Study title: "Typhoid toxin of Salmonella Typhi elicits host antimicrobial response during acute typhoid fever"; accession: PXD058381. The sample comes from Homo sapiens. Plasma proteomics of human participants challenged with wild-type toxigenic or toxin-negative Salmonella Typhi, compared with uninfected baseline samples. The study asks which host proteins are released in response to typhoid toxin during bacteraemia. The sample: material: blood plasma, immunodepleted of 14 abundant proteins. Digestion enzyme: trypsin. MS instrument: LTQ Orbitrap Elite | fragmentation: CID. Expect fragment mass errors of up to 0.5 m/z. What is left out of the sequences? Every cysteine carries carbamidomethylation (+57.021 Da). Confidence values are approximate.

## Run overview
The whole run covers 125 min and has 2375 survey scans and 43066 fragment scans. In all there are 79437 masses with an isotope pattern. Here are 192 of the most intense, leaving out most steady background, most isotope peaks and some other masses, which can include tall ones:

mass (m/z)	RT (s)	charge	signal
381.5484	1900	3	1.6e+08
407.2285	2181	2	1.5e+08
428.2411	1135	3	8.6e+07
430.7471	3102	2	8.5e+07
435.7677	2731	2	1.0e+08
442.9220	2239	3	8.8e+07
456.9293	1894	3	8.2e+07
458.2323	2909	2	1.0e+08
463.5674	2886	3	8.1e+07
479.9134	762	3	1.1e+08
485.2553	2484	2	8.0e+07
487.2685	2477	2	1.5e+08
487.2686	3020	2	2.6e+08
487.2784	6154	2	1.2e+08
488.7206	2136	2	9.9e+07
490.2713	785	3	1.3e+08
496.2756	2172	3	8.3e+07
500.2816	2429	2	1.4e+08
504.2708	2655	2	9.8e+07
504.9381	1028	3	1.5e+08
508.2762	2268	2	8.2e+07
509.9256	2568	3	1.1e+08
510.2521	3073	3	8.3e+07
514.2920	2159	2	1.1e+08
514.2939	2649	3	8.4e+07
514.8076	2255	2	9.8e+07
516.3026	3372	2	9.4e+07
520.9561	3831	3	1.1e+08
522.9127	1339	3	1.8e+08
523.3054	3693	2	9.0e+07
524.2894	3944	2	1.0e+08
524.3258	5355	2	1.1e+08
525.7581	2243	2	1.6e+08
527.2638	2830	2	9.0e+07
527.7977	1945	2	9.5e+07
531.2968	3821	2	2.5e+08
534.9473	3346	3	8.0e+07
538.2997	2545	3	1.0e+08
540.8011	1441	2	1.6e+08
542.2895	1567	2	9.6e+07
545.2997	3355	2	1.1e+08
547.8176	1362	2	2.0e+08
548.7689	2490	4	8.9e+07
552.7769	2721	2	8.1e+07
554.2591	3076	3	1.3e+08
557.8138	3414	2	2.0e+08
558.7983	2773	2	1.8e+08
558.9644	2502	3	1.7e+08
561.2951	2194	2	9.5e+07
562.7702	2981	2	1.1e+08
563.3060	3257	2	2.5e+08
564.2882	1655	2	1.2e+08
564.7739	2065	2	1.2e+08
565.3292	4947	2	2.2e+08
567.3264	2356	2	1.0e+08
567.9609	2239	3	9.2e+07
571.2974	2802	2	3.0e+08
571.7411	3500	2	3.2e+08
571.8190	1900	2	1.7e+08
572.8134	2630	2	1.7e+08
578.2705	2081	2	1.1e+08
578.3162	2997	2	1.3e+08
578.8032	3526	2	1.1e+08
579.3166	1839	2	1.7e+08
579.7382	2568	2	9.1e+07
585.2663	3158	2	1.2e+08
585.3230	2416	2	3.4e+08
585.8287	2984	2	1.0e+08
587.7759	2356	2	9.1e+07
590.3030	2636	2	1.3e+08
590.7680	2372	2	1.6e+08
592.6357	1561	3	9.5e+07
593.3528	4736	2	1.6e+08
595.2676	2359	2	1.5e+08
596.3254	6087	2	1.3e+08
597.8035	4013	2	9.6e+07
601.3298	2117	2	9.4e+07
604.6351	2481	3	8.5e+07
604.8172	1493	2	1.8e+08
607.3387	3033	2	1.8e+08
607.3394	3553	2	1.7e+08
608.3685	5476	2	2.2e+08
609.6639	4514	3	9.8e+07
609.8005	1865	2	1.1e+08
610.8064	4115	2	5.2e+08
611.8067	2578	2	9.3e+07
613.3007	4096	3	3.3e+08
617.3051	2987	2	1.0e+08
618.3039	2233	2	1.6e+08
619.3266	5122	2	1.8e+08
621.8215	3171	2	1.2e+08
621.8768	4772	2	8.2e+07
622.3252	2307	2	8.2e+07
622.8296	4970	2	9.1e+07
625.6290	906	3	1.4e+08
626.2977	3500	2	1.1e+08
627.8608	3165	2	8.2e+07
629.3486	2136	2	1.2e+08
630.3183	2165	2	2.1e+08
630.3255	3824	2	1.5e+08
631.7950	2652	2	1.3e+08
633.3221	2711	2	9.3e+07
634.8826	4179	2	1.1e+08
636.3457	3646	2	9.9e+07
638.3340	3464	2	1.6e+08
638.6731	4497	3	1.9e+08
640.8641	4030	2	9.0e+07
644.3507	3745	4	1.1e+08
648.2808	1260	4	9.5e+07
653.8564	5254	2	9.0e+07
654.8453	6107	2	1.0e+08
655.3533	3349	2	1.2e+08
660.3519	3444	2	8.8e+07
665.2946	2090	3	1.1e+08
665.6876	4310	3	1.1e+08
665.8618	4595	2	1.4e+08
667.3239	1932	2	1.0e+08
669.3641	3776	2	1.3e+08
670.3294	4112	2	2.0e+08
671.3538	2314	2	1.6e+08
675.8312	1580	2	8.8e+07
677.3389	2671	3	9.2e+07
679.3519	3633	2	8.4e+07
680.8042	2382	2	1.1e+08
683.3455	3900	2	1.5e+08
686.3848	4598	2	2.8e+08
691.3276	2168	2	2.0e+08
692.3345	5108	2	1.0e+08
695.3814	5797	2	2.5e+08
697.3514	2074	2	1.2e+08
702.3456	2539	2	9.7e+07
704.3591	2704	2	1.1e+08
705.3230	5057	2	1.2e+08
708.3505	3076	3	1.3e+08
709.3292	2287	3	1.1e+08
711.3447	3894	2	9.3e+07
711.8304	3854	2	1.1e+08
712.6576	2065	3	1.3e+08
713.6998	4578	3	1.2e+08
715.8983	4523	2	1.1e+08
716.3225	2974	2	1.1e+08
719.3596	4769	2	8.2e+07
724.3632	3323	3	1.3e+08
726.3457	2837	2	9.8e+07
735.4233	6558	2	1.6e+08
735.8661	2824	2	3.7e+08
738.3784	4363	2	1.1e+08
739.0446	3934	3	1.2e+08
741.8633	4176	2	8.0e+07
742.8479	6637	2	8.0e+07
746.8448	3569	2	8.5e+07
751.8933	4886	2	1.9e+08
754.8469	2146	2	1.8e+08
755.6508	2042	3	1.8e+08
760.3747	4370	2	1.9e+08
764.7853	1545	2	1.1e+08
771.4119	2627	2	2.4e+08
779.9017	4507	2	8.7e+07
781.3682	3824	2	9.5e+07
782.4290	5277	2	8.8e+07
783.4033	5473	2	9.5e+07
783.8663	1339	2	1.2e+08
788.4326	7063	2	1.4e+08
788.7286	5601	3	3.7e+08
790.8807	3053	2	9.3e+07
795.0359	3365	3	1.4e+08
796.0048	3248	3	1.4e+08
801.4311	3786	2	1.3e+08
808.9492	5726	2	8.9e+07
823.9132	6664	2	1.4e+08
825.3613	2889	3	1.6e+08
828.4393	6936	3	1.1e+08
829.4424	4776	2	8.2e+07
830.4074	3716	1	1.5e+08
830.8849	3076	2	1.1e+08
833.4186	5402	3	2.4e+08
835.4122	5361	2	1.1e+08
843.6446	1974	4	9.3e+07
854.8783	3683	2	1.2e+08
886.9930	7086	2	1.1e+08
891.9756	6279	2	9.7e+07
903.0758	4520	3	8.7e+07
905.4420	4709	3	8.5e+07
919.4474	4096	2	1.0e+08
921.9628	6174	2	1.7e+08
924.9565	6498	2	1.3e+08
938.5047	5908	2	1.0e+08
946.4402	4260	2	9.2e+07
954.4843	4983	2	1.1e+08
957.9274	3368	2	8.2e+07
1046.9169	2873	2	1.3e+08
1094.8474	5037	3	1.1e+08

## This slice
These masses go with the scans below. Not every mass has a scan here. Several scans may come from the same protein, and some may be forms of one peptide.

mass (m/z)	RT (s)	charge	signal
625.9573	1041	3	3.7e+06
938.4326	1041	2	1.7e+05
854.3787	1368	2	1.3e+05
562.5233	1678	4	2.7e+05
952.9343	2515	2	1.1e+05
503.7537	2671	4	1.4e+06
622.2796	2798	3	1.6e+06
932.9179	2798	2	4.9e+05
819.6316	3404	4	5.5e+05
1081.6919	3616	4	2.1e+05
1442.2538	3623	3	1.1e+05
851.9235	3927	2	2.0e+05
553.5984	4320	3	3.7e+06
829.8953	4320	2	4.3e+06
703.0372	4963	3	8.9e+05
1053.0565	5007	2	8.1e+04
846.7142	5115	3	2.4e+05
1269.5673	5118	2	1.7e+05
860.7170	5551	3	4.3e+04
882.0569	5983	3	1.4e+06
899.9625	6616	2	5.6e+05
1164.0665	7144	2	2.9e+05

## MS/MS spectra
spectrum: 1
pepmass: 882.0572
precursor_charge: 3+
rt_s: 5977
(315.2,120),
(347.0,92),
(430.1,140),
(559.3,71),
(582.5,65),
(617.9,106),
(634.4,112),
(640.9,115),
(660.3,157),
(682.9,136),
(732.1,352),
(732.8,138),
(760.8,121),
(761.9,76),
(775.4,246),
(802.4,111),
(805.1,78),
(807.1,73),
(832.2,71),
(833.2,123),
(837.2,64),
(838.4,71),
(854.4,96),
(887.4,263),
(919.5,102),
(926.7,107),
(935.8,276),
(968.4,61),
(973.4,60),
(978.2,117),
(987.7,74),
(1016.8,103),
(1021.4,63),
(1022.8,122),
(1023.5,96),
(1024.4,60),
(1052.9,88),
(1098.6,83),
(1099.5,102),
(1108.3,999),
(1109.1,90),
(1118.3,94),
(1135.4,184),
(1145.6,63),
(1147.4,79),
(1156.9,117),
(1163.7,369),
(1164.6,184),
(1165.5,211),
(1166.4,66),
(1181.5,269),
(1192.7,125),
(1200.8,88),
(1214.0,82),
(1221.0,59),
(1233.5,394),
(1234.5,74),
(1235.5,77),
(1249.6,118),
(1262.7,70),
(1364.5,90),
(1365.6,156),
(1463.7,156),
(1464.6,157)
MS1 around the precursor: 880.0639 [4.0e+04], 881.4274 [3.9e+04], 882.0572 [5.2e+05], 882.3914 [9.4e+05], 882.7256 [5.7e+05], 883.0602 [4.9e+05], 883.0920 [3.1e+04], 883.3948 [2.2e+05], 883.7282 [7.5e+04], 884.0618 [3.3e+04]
Fragment annotation: 315.2 = y_3; 430.1 = y_4; 559.3 = y_5; 582.5 = y_11-H2O²⁺; 640.9 = y_12²⁺; 660.3 = y_6; 682.9 = b_11²⁺; 732.1 = b_12²⁺; 760.8 = b_13²⁺; 775.4 = y_7; 802.4 = b_14-H2O²⁺; 887.4 = b_7; 935.8 = b_16²⁺; 1023.5 = y_9; 1024.4 = y_9+i; 1108.3 = b_19²⁺; 1165.5 = b_20²⁺; 1181.5 = y_11; 1214.0 = b_21²⁺; 1233.5 = b_10; 1234.5 = b_10+i; 1249.6 = b_22²⁺; 1262.7 = y_12-H2O; 1364.5 = b_11; 1463.7 = b_12; 1464.6 = b_12+i
Hits:
1. LLNNW[Dioxidation]DVCADMVGTFTDTEDPAK	80%
Source protein: Retinol-binding protein 4 (RBP4, P02753), if the peptide is right

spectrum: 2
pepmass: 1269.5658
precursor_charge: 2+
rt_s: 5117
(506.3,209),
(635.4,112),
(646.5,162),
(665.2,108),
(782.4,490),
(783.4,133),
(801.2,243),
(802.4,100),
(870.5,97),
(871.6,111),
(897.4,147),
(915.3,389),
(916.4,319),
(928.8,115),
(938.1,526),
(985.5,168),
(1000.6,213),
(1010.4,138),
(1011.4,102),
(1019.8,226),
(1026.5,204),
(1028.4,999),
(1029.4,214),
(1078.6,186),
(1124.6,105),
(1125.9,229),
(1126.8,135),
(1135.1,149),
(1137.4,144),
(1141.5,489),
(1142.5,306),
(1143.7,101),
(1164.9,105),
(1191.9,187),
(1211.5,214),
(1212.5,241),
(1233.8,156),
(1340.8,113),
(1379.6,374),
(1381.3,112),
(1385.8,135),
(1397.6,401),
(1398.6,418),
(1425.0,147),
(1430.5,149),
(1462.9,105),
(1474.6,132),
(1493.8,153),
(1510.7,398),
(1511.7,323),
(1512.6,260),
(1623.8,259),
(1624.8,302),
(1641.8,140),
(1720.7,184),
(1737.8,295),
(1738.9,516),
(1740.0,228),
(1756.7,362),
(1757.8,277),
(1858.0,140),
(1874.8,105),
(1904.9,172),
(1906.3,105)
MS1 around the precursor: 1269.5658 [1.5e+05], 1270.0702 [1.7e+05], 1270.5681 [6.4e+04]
Fragment annotation: 506.3 = y_6; 635.4 = y_7; 782.4 = y_8; 801.2 = b_6; 897.4 = y_9 or b_7-H2O; 915.3 = b_7; 938.1 = y_18²⁺; 1010.4 = b_8-H2O; 1026.5 = y_10; 1028.4 = b_8; 1029.4 = b_8+i; 1124.6 = b_9-NH3; 1137.4 = y_11-NH3; 1141.5 = b_9; 1142.5 = b_9+i; 1211.5 = y_12; 1397.6 = y_14; 1398.6 = y_14+i; 1510.7 = y_15; 1511.7 = y_15+i; 1623.8 = y_16; 1641.8 = b_14; 1737.8 = y_17; 1756.7 = b_15; 1757.8 = b_15+i; 1874.8 = y_18
Hits:
1. [Formyl]-EIETYHNLLEGGQEDFESSGAGK	85%
Source protein: Keratin, type I cytoskeletal 9 (KRT9, P35527) (or a close relative), a common contaminant

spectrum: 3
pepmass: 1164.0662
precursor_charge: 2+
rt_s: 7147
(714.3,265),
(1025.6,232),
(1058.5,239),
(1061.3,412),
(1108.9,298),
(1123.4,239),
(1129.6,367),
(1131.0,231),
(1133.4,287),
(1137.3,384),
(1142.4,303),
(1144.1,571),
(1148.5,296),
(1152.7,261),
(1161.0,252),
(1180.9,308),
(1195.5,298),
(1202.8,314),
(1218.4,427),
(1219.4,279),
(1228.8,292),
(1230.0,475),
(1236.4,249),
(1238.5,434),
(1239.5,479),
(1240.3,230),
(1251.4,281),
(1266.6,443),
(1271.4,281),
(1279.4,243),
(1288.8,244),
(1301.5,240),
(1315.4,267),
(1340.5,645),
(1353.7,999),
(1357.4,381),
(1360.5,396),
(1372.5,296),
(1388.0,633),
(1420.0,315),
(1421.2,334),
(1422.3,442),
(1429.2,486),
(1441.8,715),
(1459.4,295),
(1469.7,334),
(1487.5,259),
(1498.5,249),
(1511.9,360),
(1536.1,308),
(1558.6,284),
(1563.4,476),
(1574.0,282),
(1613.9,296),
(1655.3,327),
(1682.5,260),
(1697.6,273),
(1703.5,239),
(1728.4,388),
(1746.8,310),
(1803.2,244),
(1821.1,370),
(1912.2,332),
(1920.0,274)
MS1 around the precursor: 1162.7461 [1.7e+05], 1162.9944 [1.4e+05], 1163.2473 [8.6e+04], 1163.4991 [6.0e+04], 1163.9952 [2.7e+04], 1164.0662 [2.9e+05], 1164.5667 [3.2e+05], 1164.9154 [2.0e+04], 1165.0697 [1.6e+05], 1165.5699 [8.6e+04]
Fragment annotation: 714.3 = b_6; 1061.3 = b_9; 1266.6 = y_12; 1271.4 = b_11; 1340.5 = b_12-H2O; 1353.7 = y_13; 1558.6 = b_14; 1613.9 = y_15
Hits:
1. [Formyl]-NDNDNIFLSPLSISTAFAMTK	40%
Source protein: Antithrombin-III (SERPINC1, P01008), if the peptide is right

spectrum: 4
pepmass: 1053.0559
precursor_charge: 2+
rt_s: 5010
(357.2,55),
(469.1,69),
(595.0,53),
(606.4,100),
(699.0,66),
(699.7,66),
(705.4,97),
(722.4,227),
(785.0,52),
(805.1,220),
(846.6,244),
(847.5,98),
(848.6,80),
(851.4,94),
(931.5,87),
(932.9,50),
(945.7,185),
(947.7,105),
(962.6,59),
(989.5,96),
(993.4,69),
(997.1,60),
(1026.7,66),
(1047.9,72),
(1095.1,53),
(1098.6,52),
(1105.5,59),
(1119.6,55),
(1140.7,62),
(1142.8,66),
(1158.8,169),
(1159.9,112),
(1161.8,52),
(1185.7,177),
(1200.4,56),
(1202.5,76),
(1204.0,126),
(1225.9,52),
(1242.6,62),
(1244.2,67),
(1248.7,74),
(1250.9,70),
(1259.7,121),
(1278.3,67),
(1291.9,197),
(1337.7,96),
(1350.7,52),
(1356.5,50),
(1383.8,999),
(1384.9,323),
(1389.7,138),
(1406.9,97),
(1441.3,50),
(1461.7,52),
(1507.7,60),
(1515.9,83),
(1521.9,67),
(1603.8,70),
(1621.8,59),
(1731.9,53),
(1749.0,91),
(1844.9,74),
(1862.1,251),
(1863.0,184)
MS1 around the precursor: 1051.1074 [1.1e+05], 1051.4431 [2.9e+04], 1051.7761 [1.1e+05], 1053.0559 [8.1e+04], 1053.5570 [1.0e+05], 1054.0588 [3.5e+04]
Fragment annotation: 699.7 = y_6; 705.4 = b_7-NH3; 722.4 = b_7; 805.1 = y_14²⁺; 846.6 = y_7; 847.5 = y_7+i; 945.7 = y_8; 947.7 = b_9; 1026.7 = y_9-H2O; 1140.7 = y_10-H2O; 1142.8 = b_11-H2O; 1158.8 = y_10; 1159.9 = y_10+i; 1259.7 = b_12; 1383.8 = y_12; 1384.9 = y_12+i; 1406.9 = b_13; 1521.9 = b_14; 1603.8 = b_15-NH3; 1731.9 = b_16-NH3; 1749.0 = b_16; 1862.1 = b_17; 1863.0 = b_17+i
Hits:
1. VVNN[Ammonia-loss]SPQPQNVVFDVQIPK	35%
2. VVN[Ammonia-loss]NSPQPQNVVFDVQIPK	35%
The doubt is over which residue is modified.
Source protein: Inter-alpha-trypsin inhibitor heavy chain H2 (ITIH2, P19823), if the peptide is right

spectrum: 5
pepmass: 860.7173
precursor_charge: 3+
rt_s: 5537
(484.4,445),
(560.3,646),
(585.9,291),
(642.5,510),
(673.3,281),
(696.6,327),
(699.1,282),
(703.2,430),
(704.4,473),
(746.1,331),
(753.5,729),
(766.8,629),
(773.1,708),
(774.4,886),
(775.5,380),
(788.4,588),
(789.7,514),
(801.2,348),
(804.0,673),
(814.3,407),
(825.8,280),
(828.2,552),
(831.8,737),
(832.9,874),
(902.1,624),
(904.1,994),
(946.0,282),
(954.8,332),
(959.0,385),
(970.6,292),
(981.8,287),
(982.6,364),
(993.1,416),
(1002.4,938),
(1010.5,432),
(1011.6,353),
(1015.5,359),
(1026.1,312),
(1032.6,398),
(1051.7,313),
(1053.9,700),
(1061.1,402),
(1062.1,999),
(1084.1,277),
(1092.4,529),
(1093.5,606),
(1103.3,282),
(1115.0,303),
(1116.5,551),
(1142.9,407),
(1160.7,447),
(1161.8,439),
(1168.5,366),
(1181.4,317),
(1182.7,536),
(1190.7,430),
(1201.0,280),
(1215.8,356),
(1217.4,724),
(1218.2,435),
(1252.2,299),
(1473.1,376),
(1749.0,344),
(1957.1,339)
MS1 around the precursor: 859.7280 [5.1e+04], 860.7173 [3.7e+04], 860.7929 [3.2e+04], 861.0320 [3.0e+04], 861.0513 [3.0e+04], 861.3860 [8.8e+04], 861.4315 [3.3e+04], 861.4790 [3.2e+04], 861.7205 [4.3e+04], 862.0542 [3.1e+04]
Fragment annotation: 560.3 = y_4; 673.3 = y_5; 774.4 = y_6; 775.5 = y_6+i; 904.1 = b_16²⁺; 954.8 = b_17²⁺; 1092.4 = b_19²⁺; 1116.5 = y_9; 1190.7 = y_20²⁺; 1215.8 = y_10; 1217.4 = b_21²⁺
Hits:
1. SLPGESEEM[Oxidation]MEEVDQVTLYSYK	55%
2. SLPGESEEMM[Oxidation]EEVDQVTLYSYK	35%
The doubt is over which residue is modified.
Source protein: Inter-alpha-trypsin inhibitor heavy chain H2 (ITIH2, P19823)

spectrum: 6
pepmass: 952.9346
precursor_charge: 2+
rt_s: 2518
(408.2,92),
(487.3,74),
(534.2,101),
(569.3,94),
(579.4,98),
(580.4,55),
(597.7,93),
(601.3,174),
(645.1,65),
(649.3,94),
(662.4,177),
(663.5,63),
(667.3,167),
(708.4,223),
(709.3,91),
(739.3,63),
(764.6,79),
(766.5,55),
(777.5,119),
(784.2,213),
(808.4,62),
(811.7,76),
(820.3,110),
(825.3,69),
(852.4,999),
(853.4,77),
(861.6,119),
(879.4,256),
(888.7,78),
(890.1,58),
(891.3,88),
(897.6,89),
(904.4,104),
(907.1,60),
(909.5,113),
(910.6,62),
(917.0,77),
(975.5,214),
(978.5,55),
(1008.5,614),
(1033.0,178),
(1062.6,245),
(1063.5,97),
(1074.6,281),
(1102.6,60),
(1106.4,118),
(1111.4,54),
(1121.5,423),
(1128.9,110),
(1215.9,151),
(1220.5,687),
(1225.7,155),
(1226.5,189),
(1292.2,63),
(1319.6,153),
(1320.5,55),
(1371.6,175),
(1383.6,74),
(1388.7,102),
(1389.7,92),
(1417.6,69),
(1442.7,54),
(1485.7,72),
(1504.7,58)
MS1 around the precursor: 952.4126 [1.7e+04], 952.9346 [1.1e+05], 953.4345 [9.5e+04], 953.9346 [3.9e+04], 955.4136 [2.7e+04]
Fragment annotation: 534.2 = y_4; 569.3 = b_6-NH3; 662.4 = y_5; 663.5 = y_5+i; 667.3 = b_7-H2O; 739.3 = y_13²⁺; 766.5 = b_8-H2O; 777.5 = y_6; 784.2 = b_8; 852.4 = y_15²⁺; 879.4 = b_9-H2O; 897.6 = b_9; 909.5 = y_16²⁺; 1008.5 = y_8; 1111.4 = b_11-NH3; 1121.5 = y_9; 1220.5 = y_10; 1225.7 = b_12-H2O; 1226.5 = b_12-NH3; 1319.6 = y_11; 1320.5 = y_11+i; 1371.6 = b_13; 1442.7 = b_14
Hits:
1. SNPEGTVVLACDQAQCR	99%
Source protein: Carboxypeptidase N subunit 2 (CPN2, P22792)

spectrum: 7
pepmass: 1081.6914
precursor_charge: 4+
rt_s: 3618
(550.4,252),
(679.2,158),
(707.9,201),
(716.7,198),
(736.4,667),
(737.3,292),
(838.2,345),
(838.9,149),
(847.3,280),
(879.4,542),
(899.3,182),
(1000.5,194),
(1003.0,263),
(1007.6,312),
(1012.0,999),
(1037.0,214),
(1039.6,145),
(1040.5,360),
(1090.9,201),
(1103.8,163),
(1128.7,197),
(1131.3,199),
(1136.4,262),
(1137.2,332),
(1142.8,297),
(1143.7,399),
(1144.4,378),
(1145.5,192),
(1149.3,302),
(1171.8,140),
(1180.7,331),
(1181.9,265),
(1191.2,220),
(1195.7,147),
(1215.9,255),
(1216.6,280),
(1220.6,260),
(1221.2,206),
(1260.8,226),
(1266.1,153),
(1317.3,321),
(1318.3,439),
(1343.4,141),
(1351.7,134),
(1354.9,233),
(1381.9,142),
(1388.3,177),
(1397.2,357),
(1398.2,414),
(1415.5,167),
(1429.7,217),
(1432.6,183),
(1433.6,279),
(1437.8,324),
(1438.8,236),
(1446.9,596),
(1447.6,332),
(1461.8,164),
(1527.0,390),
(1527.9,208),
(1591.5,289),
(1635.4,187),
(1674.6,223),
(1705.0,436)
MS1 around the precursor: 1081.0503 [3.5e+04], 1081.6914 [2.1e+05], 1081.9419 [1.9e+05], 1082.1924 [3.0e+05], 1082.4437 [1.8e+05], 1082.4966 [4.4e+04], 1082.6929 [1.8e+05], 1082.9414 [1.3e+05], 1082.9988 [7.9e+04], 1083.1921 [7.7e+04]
Fragment annotation: 550.4 = y_4; 679.2 = y_5; 736.4 = y_6; 737.3 = y_6+i; 838.2 = b_14²⁺; 879.4 = b_7; 899.3 = y_7; 1000.5 = y_8; 1037.0 = b_18²⁺; 1039.6 = y_9-H2O; 1136.4 = b_9; 1144.4 = y_10; 1145.5 = y_10+i; 1149.3 = y_30³⁺; 1180.7 = b_21²⁺; 1260.8 = b_22²⁺; 1317.3 = b_23²⁺; 1354.9 = y_35³⁺; 1388.3 = b_24-H2O²⁺; 1397.2 = b_24²⁺; 1415.5 = y_12-NH3; 1432.6 = y_12; 1433.6 = a_12; 1437.8 = b_25-H2O²⁺; 1446.9 = b_25²⁺; 1527.0 = b_26²⁺
Hits:
1. FDPCQCAPCPNNGRPTLSGTECLCVCQSGTYGENCEK	99%
Source protein: Complement component C6 (C6, P13671)

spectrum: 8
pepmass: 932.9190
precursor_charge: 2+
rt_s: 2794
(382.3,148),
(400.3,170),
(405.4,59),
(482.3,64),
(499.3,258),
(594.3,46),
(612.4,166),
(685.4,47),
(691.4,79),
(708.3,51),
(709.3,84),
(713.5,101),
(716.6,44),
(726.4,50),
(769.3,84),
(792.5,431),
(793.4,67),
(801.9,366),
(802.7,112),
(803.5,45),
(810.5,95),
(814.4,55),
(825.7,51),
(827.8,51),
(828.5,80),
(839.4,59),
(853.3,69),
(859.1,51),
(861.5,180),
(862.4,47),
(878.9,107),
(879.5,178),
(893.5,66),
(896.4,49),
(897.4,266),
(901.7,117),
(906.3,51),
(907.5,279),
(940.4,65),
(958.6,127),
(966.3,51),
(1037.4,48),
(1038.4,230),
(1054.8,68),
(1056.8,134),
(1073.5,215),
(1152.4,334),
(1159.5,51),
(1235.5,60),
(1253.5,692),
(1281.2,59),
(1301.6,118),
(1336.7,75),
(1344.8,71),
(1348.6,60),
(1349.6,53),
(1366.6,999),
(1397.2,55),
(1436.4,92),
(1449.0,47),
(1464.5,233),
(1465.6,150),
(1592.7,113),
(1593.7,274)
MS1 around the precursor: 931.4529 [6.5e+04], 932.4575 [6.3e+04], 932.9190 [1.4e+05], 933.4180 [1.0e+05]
Fragment annotation: 382.3 = b_3-H2O; 400.3 = b_3; 482.3 = b_4-NH3; 499.3 = b_4; 594.3 = b_5-H2O; 612.4 = b_5; 685.4 = a_6; 713.5 = b_6; 792.5 = y_6; 793.4 = y_6+i; 801.9 = y_13²⁺; 810.5 = b_7-NH3; 907.5 = y_7; 940.4 = b_8-H2O; 958.6 = b_8; 1038.4 = y_8; 1073.5 = b_9; 1152.4 = y_9; 1159.5 = a_10; 1235.5 = y_10-H2O; 1253.5 = y_10; 1301.6 = b_11; 1348.6 = y_11-H2O; 1366.6 = y_11; 1464.5 = b_12; 1593.7 = b_13
Hits:
1. FDHVITNMN[Deamidated]NNYEPR	85%
2. FDHVITNMNNN[Deamidated]YEPR	10%
The doubt is over which residue is modified.
Source protein: Complement C1q subcomponent subunit B (C1QB, P02746)

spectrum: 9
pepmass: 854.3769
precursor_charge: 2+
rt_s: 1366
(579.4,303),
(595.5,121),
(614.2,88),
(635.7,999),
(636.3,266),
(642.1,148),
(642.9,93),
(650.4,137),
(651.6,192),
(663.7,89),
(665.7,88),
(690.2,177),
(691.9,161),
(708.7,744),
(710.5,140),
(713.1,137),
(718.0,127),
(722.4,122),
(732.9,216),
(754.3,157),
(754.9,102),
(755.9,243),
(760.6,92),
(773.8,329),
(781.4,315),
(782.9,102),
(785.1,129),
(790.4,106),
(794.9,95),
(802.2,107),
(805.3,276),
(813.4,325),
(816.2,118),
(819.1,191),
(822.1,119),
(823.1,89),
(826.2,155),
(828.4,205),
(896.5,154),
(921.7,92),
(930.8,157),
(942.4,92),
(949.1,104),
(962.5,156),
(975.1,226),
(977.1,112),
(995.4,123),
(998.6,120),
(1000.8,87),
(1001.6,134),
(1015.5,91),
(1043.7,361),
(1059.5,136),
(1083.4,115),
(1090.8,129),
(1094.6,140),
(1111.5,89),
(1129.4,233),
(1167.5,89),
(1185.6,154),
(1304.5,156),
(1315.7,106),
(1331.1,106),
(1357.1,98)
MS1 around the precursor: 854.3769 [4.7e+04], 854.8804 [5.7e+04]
Fragment annotation: none made
Hits: unassigned

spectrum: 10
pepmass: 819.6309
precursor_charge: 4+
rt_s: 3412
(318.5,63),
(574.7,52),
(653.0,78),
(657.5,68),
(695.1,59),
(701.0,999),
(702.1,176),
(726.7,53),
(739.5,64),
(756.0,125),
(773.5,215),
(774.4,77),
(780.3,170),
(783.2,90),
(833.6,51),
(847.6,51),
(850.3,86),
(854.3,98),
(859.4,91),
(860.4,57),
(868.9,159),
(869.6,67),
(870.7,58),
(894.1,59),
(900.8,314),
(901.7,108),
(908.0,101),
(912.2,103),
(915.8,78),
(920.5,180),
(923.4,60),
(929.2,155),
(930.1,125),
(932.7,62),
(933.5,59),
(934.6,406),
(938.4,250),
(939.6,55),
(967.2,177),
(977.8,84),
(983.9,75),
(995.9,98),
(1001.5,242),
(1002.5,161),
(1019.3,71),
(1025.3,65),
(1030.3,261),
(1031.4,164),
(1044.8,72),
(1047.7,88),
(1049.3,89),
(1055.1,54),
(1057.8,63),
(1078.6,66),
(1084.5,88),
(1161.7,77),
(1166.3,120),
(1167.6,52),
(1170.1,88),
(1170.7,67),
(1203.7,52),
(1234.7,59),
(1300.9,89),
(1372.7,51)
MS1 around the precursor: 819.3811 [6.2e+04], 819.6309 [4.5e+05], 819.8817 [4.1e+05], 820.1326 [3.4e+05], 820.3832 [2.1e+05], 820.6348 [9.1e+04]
Fragment annotation: 701.0 = y_11²⁺; 850.3 = y_14-H2O²⁺; 854.3 = y_6; 859.4 = y_14²⁺; 900.8 = y_22³⁺; 932.7 = y_15²⁺; 934.6 = y_23³⁺; 938.4 = b_16²⁺; 967.2 = y_7; 1030.3 = y_26³⁺; 1055.1 = b_18²⁺; 1166.3 = y_9
Hits:
1. WSAETPHKPQFTFTSEPHAQLEENFCR via the M+1 peak	70%
2. WSAETPHKPQFTFTSEPHAQ[Deamidated]LEENFCR	10%
The extra dalton could be deamidation or an isotope peak.
Source protein: Hepatocyte growth factor-like protein (MST1, P26927), if the peptide is right

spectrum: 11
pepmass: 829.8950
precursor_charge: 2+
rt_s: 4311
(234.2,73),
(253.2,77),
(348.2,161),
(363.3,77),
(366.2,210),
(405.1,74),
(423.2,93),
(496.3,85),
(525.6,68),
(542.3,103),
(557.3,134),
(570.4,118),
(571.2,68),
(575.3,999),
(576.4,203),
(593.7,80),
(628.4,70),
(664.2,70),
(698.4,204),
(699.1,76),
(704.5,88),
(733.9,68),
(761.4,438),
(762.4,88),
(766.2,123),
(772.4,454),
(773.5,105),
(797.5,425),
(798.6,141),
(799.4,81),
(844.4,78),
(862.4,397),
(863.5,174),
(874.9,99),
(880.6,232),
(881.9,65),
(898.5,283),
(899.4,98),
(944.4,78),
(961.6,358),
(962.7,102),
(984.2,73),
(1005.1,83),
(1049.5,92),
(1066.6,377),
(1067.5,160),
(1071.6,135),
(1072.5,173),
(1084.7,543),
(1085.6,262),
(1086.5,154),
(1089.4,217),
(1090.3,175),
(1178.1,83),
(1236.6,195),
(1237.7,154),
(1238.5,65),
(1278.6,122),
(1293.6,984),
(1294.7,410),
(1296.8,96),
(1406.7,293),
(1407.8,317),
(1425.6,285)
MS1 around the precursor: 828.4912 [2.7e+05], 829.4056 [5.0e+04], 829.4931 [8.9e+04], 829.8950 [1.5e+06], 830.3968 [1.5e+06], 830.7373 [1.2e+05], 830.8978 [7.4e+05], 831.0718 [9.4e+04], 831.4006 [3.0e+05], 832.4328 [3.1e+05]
Fragment annotation: 234.2 = y_2; 253.2 = b_2; 348.2 = b_3-H2O; 363.3 = y_3; 366.2 = b_3; 405.1 = b_4-H2O; 423.2 = b_4; 542.3 = a_5; 557.3 = y_5-H2O; 570.4 = b_5; 575.3 = y_5; 576.4 = y_5+i; 698.4 = b_6; 761.4 = y_6; 762.4 = y_6+i; 772.4 = y_13²⁺; 797.5 = b_7; 798.6 = b_7+i; 844.4 = y_7-H2O; 862.4 = y_7; 863.5 = y_7+i; 880.6 = b_8-H2O; 898.5 = b_8; 899.4 = b_8+i; 944.4 = y_8-NH3; 961.6 = y_8; 962.7 = y_8+i; 1066.6 = b_9-H2O; 1067.5 = b_9-H2O+i; 1071.6 = y_9-H2O; 1072.5 = y_9-NH3; 1084.7 = b_9; 1085.6 = b_9+i; 1236.6 = y_10; 1237.7 = y_10+i; 1278.6 = b_11-H2O; 1293.6 = y_11; 1294.7 = y_11+i; 1296.8 = b_11; 1406.7 = y_12; 1425.6 = b_12
Hits:
1. DHLGFQVTWPDESK	99%
Source protein: Carboxypeptidase N subunit 2 (CPN2, P22792)

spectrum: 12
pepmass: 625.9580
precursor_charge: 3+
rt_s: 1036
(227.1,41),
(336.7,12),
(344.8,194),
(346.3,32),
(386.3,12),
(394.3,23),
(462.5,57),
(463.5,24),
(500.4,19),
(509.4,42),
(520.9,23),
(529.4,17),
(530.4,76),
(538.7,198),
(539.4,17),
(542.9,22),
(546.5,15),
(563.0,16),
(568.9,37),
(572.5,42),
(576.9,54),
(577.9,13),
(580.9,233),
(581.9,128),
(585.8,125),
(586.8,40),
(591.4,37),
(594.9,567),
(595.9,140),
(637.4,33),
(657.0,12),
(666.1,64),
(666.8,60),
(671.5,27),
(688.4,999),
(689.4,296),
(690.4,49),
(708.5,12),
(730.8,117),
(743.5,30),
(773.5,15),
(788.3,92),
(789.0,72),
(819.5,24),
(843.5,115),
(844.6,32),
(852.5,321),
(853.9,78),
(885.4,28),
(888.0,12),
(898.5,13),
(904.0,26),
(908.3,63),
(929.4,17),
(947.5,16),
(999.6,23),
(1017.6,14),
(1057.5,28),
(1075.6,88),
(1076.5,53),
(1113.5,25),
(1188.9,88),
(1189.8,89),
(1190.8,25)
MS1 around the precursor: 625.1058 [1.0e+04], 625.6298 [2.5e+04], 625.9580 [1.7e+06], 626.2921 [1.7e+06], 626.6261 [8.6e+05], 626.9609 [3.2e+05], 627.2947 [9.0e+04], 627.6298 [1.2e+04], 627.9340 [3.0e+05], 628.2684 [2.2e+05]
Fragment annotation: 344.8 = y_6²⁺; 462.5 = y_4; 463.5 = y_4+i; 538.7 = b_10²⁺; 591.4 = y_5; 594.9 = b_11²⁺; 637.4 = y_11²⁺; 666.1 = y_12²⁺; 671.5 = y_6-NH3; 688.4 = y_6; 689.4 = y_6+i; 730.8 = y_13²⁺; 743.5 = b_14²⁺; 788.3 = y_14²⁺; 819.5 = b_8; 852.5 = y_15²⁺; 1075.6 = b_10; 1076.5 = b_10+i; 1188.9 = b_11
Hits:
1. ATEDEGSEQKIPEATN[Deamidated]R	90%
Source protein: Antithrombin-III (SERPINC1, P01008)

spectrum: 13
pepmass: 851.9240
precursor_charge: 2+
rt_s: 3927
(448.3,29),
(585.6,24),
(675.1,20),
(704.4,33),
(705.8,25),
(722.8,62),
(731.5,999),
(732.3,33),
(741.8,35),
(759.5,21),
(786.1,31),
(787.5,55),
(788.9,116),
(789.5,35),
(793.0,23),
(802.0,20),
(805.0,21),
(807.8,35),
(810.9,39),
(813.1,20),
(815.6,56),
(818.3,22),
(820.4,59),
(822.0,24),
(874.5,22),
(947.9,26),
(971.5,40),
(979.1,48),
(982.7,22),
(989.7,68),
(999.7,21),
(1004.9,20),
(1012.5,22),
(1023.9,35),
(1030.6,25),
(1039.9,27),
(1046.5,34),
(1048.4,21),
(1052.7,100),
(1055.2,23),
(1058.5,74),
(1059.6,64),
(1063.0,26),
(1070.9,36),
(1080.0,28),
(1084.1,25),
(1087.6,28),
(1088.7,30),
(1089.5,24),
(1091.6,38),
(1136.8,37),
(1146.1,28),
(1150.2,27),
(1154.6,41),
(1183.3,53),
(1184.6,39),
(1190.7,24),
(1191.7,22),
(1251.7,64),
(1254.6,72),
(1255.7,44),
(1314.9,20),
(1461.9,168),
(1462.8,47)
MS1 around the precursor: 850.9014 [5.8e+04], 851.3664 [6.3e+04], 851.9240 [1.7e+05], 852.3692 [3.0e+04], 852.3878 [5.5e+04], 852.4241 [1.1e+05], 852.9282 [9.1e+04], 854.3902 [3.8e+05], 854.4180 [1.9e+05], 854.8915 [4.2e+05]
Fragment annotation: 704.4 = y_6; 731.5 = y_12²⁺; 815.6 = y_7-H2O; 982.7 = b_8-NH3; 989.7 = y_8; 999.7 = b_8; 1136.8 = y_9; 1184.6 = b_10; 1251.7 = y_10; 1461.9 = y_12; 1462.8 = y_12+i
Hits:
1. LQPLDFK[Formyl]ENAEQSR	30%
2. LQPLDFKENAEQS[Formyl]R	5%
The doubt is over which residue is modified.
Source protein: Antithrombin-III (SERPINC1, P01008), if the peptide is right

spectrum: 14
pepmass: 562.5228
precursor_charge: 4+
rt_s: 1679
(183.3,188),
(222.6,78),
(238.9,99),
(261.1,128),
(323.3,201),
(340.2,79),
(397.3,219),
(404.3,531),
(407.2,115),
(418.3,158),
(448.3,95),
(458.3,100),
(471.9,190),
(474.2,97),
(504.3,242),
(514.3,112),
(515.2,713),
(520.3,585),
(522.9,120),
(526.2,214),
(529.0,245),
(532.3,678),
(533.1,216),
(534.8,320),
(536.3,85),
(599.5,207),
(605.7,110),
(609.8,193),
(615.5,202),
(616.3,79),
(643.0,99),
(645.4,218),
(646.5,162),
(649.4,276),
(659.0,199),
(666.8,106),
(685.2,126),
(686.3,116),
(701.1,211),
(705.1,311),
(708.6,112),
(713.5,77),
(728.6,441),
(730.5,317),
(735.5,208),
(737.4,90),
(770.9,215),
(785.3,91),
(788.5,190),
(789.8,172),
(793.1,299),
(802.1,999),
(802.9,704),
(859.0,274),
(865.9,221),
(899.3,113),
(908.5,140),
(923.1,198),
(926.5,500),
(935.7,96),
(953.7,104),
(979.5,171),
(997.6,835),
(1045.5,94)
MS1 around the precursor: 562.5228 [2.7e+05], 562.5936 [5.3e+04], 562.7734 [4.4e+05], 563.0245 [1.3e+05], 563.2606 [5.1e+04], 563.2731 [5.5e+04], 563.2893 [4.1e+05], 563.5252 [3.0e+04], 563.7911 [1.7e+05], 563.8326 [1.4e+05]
Fragment annotation: 323.3 = y_6²⁺; 404.3 = y_4; 532.3 = y_5; 645.4 = y_6; 685.2 = b_12²⁺; 728.6 = b_13²⁺; 730.5 = y_13²⁺; 788.5 = b_7; 793.1 = b_14-H2O²⁺; 802.1 = b_14²⁺; 899.3 = b_8-H2O; 1045.5 = b_9
Hits:
1. CTTN[Ammonia-loss]KLSEKHEGSFIQGAEK	35%
Source protein: Complement component C6 (C6, P13671), if the peptide is right

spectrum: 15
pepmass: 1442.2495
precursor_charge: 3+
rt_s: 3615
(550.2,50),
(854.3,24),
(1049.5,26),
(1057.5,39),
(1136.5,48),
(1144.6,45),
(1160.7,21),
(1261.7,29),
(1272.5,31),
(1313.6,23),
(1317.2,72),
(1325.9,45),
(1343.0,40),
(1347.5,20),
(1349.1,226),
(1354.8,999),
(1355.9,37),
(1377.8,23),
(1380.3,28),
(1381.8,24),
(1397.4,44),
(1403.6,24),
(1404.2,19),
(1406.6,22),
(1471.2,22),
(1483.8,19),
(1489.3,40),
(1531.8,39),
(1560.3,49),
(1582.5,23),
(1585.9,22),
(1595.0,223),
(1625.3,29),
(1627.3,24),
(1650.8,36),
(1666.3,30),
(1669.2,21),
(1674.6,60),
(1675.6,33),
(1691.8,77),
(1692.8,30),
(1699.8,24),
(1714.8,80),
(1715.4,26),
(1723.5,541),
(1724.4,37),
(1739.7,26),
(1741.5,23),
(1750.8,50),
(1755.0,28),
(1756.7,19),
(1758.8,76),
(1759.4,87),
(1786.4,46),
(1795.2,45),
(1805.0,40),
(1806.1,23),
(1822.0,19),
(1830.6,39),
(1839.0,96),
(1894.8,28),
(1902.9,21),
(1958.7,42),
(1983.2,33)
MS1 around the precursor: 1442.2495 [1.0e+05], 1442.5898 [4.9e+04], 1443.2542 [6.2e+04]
Compared with scan 7, this peptide measures about 0.99 Da heavier. Shared peaks include scan 7's b_9, y_4, y_10 and y_35³⁺.
Fragment annotation: 550.2 = y_4; 1057.5 = y_9; 1136.5 = b_9; 1144.6 = y_10; 1272.5 = y_11; 1325.9 = y_23²⁺; 1349.1 = y_35-H2O³⁺; 1354.8 = y_35³⁺; 1531.8 = y_13; 1595.0 = y_28²⁺; 1666.3 = y_29-H2O²⁺; 1691.8 = y_14; 1692.8 = y_14+i; 1723.5 = y_30²⁺; 1759.4 = y_31²⁺; 1786.4 = b_31-H2O²⁺; 1795.2 = b_31²⁺; 1839.0 = y_32²⁺
Hits:
1. FDPCQCAPCPNN[Deamidated]GRPTLSGTECLCVCQSGTYGENCEK	65%
2. FDPCQCAPCPN[Deamidated]NGRPTLSGTECLCVCQSGTYGENCEK	10%
The doubt is over which residue is modified.
Source protein: Complement component C6 (C6, P13671), if the peptide is right

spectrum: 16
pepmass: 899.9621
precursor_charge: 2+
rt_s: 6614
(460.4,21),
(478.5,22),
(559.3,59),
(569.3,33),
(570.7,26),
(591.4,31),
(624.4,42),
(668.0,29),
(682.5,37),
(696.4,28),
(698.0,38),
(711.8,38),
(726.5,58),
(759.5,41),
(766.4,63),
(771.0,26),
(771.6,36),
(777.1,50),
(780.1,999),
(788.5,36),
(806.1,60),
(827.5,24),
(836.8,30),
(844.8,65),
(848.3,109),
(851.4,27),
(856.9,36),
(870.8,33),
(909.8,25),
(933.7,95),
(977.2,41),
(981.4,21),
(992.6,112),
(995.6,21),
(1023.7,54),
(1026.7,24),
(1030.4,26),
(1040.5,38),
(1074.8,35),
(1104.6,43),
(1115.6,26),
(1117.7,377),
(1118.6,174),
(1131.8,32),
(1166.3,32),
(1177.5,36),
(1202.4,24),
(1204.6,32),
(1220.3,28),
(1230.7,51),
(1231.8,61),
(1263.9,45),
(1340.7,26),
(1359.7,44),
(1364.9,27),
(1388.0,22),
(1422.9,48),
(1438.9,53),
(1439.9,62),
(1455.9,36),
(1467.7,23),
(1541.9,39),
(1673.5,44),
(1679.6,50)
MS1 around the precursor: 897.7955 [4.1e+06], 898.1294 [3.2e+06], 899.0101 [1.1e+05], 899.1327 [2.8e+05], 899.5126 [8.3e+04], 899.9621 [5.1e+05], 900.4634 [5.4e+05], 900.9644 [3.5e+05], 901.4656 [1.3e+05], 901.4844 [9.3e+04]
Fragment annotation: none made
Hits: no confident match

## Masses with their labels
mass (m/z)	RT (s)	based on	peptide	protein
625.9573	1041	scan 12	ATEDEGSEQKIPEATN[Deamidated]R	SERPINC1
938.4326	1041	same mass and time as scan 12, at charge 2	ATEDEGSEQKIPEATN[Deamidated]R	SERPINC1
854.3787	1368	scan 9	no label	-
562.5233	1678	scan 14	CTTN[Ammonia-loss]KLSEKHEGSFIQGAEK (only a guess)	C6, if the peptide is right
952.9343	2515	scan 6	SNPEGTVVLACDQAQCR	CPN2
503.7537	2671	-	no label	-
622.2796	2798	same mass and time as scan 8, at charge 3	FDHVITNMN[Deamidated]NNYEPR (site uncertain)	C1QB
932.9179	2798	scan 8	FDHVITNMN[Deamidated]NNYEPR (site uncertain)	C1QB
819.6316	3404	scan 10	WSAETPHKPQFTFTSEPHAQLEENFCR via the M+1 peak (uncertain)	MST1, if the peptide is right
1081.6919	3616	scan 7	FDPCQCAPCPNNGRPTLSGTECLCVCQSGTYGENCEK	C6
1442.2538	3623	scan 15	FDPCQCAPCPNN[Deamidated]GRPTLSGTECLCVCQSGTYGENCEK (uncertain)	C6, if the peptide is right
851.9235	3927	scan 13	LQPLDFK[Formyl]ENAEQSR (only a guess)	SERPINC1, if the peptide is right
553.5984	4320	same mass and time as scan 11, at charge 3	DHLGFQVTWPDESK	CPN2
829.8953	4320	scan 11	DHLGFQVTWPDESK	CPN2
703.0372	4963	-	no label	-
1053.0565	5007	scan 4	VVNN[Ammonia-loss]SPQPQNVVFDVQIPK (only a guess)	ITIH2, if the peptide is right
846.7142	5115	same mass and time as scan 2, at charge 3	[Formyl]-EIETYHNLLEGGQEDFESSGAGK	KRT9 (or a close relative), a contaminant
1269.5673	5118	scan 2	[Formyl]-EIETYHNLLEGGQEDFESSGAGK	KRT9 (or a close relative), a contaminant
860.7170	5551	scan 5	SLPGESEEM[Oxidation]MEEVDQVTLYSYK (site uncertain)	ITIH2
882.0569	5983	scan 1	LLNNW[Dioxidation]DVCADMVGTFTDTEDPAK (uncertain)	RBP4, if the peptide is right
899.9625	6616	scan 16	no label	-
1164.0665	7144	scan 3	[Formyl]-NDNDNIFLSPLSISTAFAMTK (only a guess)	SERPINC1, if the peptide is right

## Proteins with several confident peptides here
- Scans 6 and 11: 2 peptides of Carboxypeptidase N subunit 2 (CPN2, P22792). These scans cover residues 450-463 and 484-500 of its 545 residues.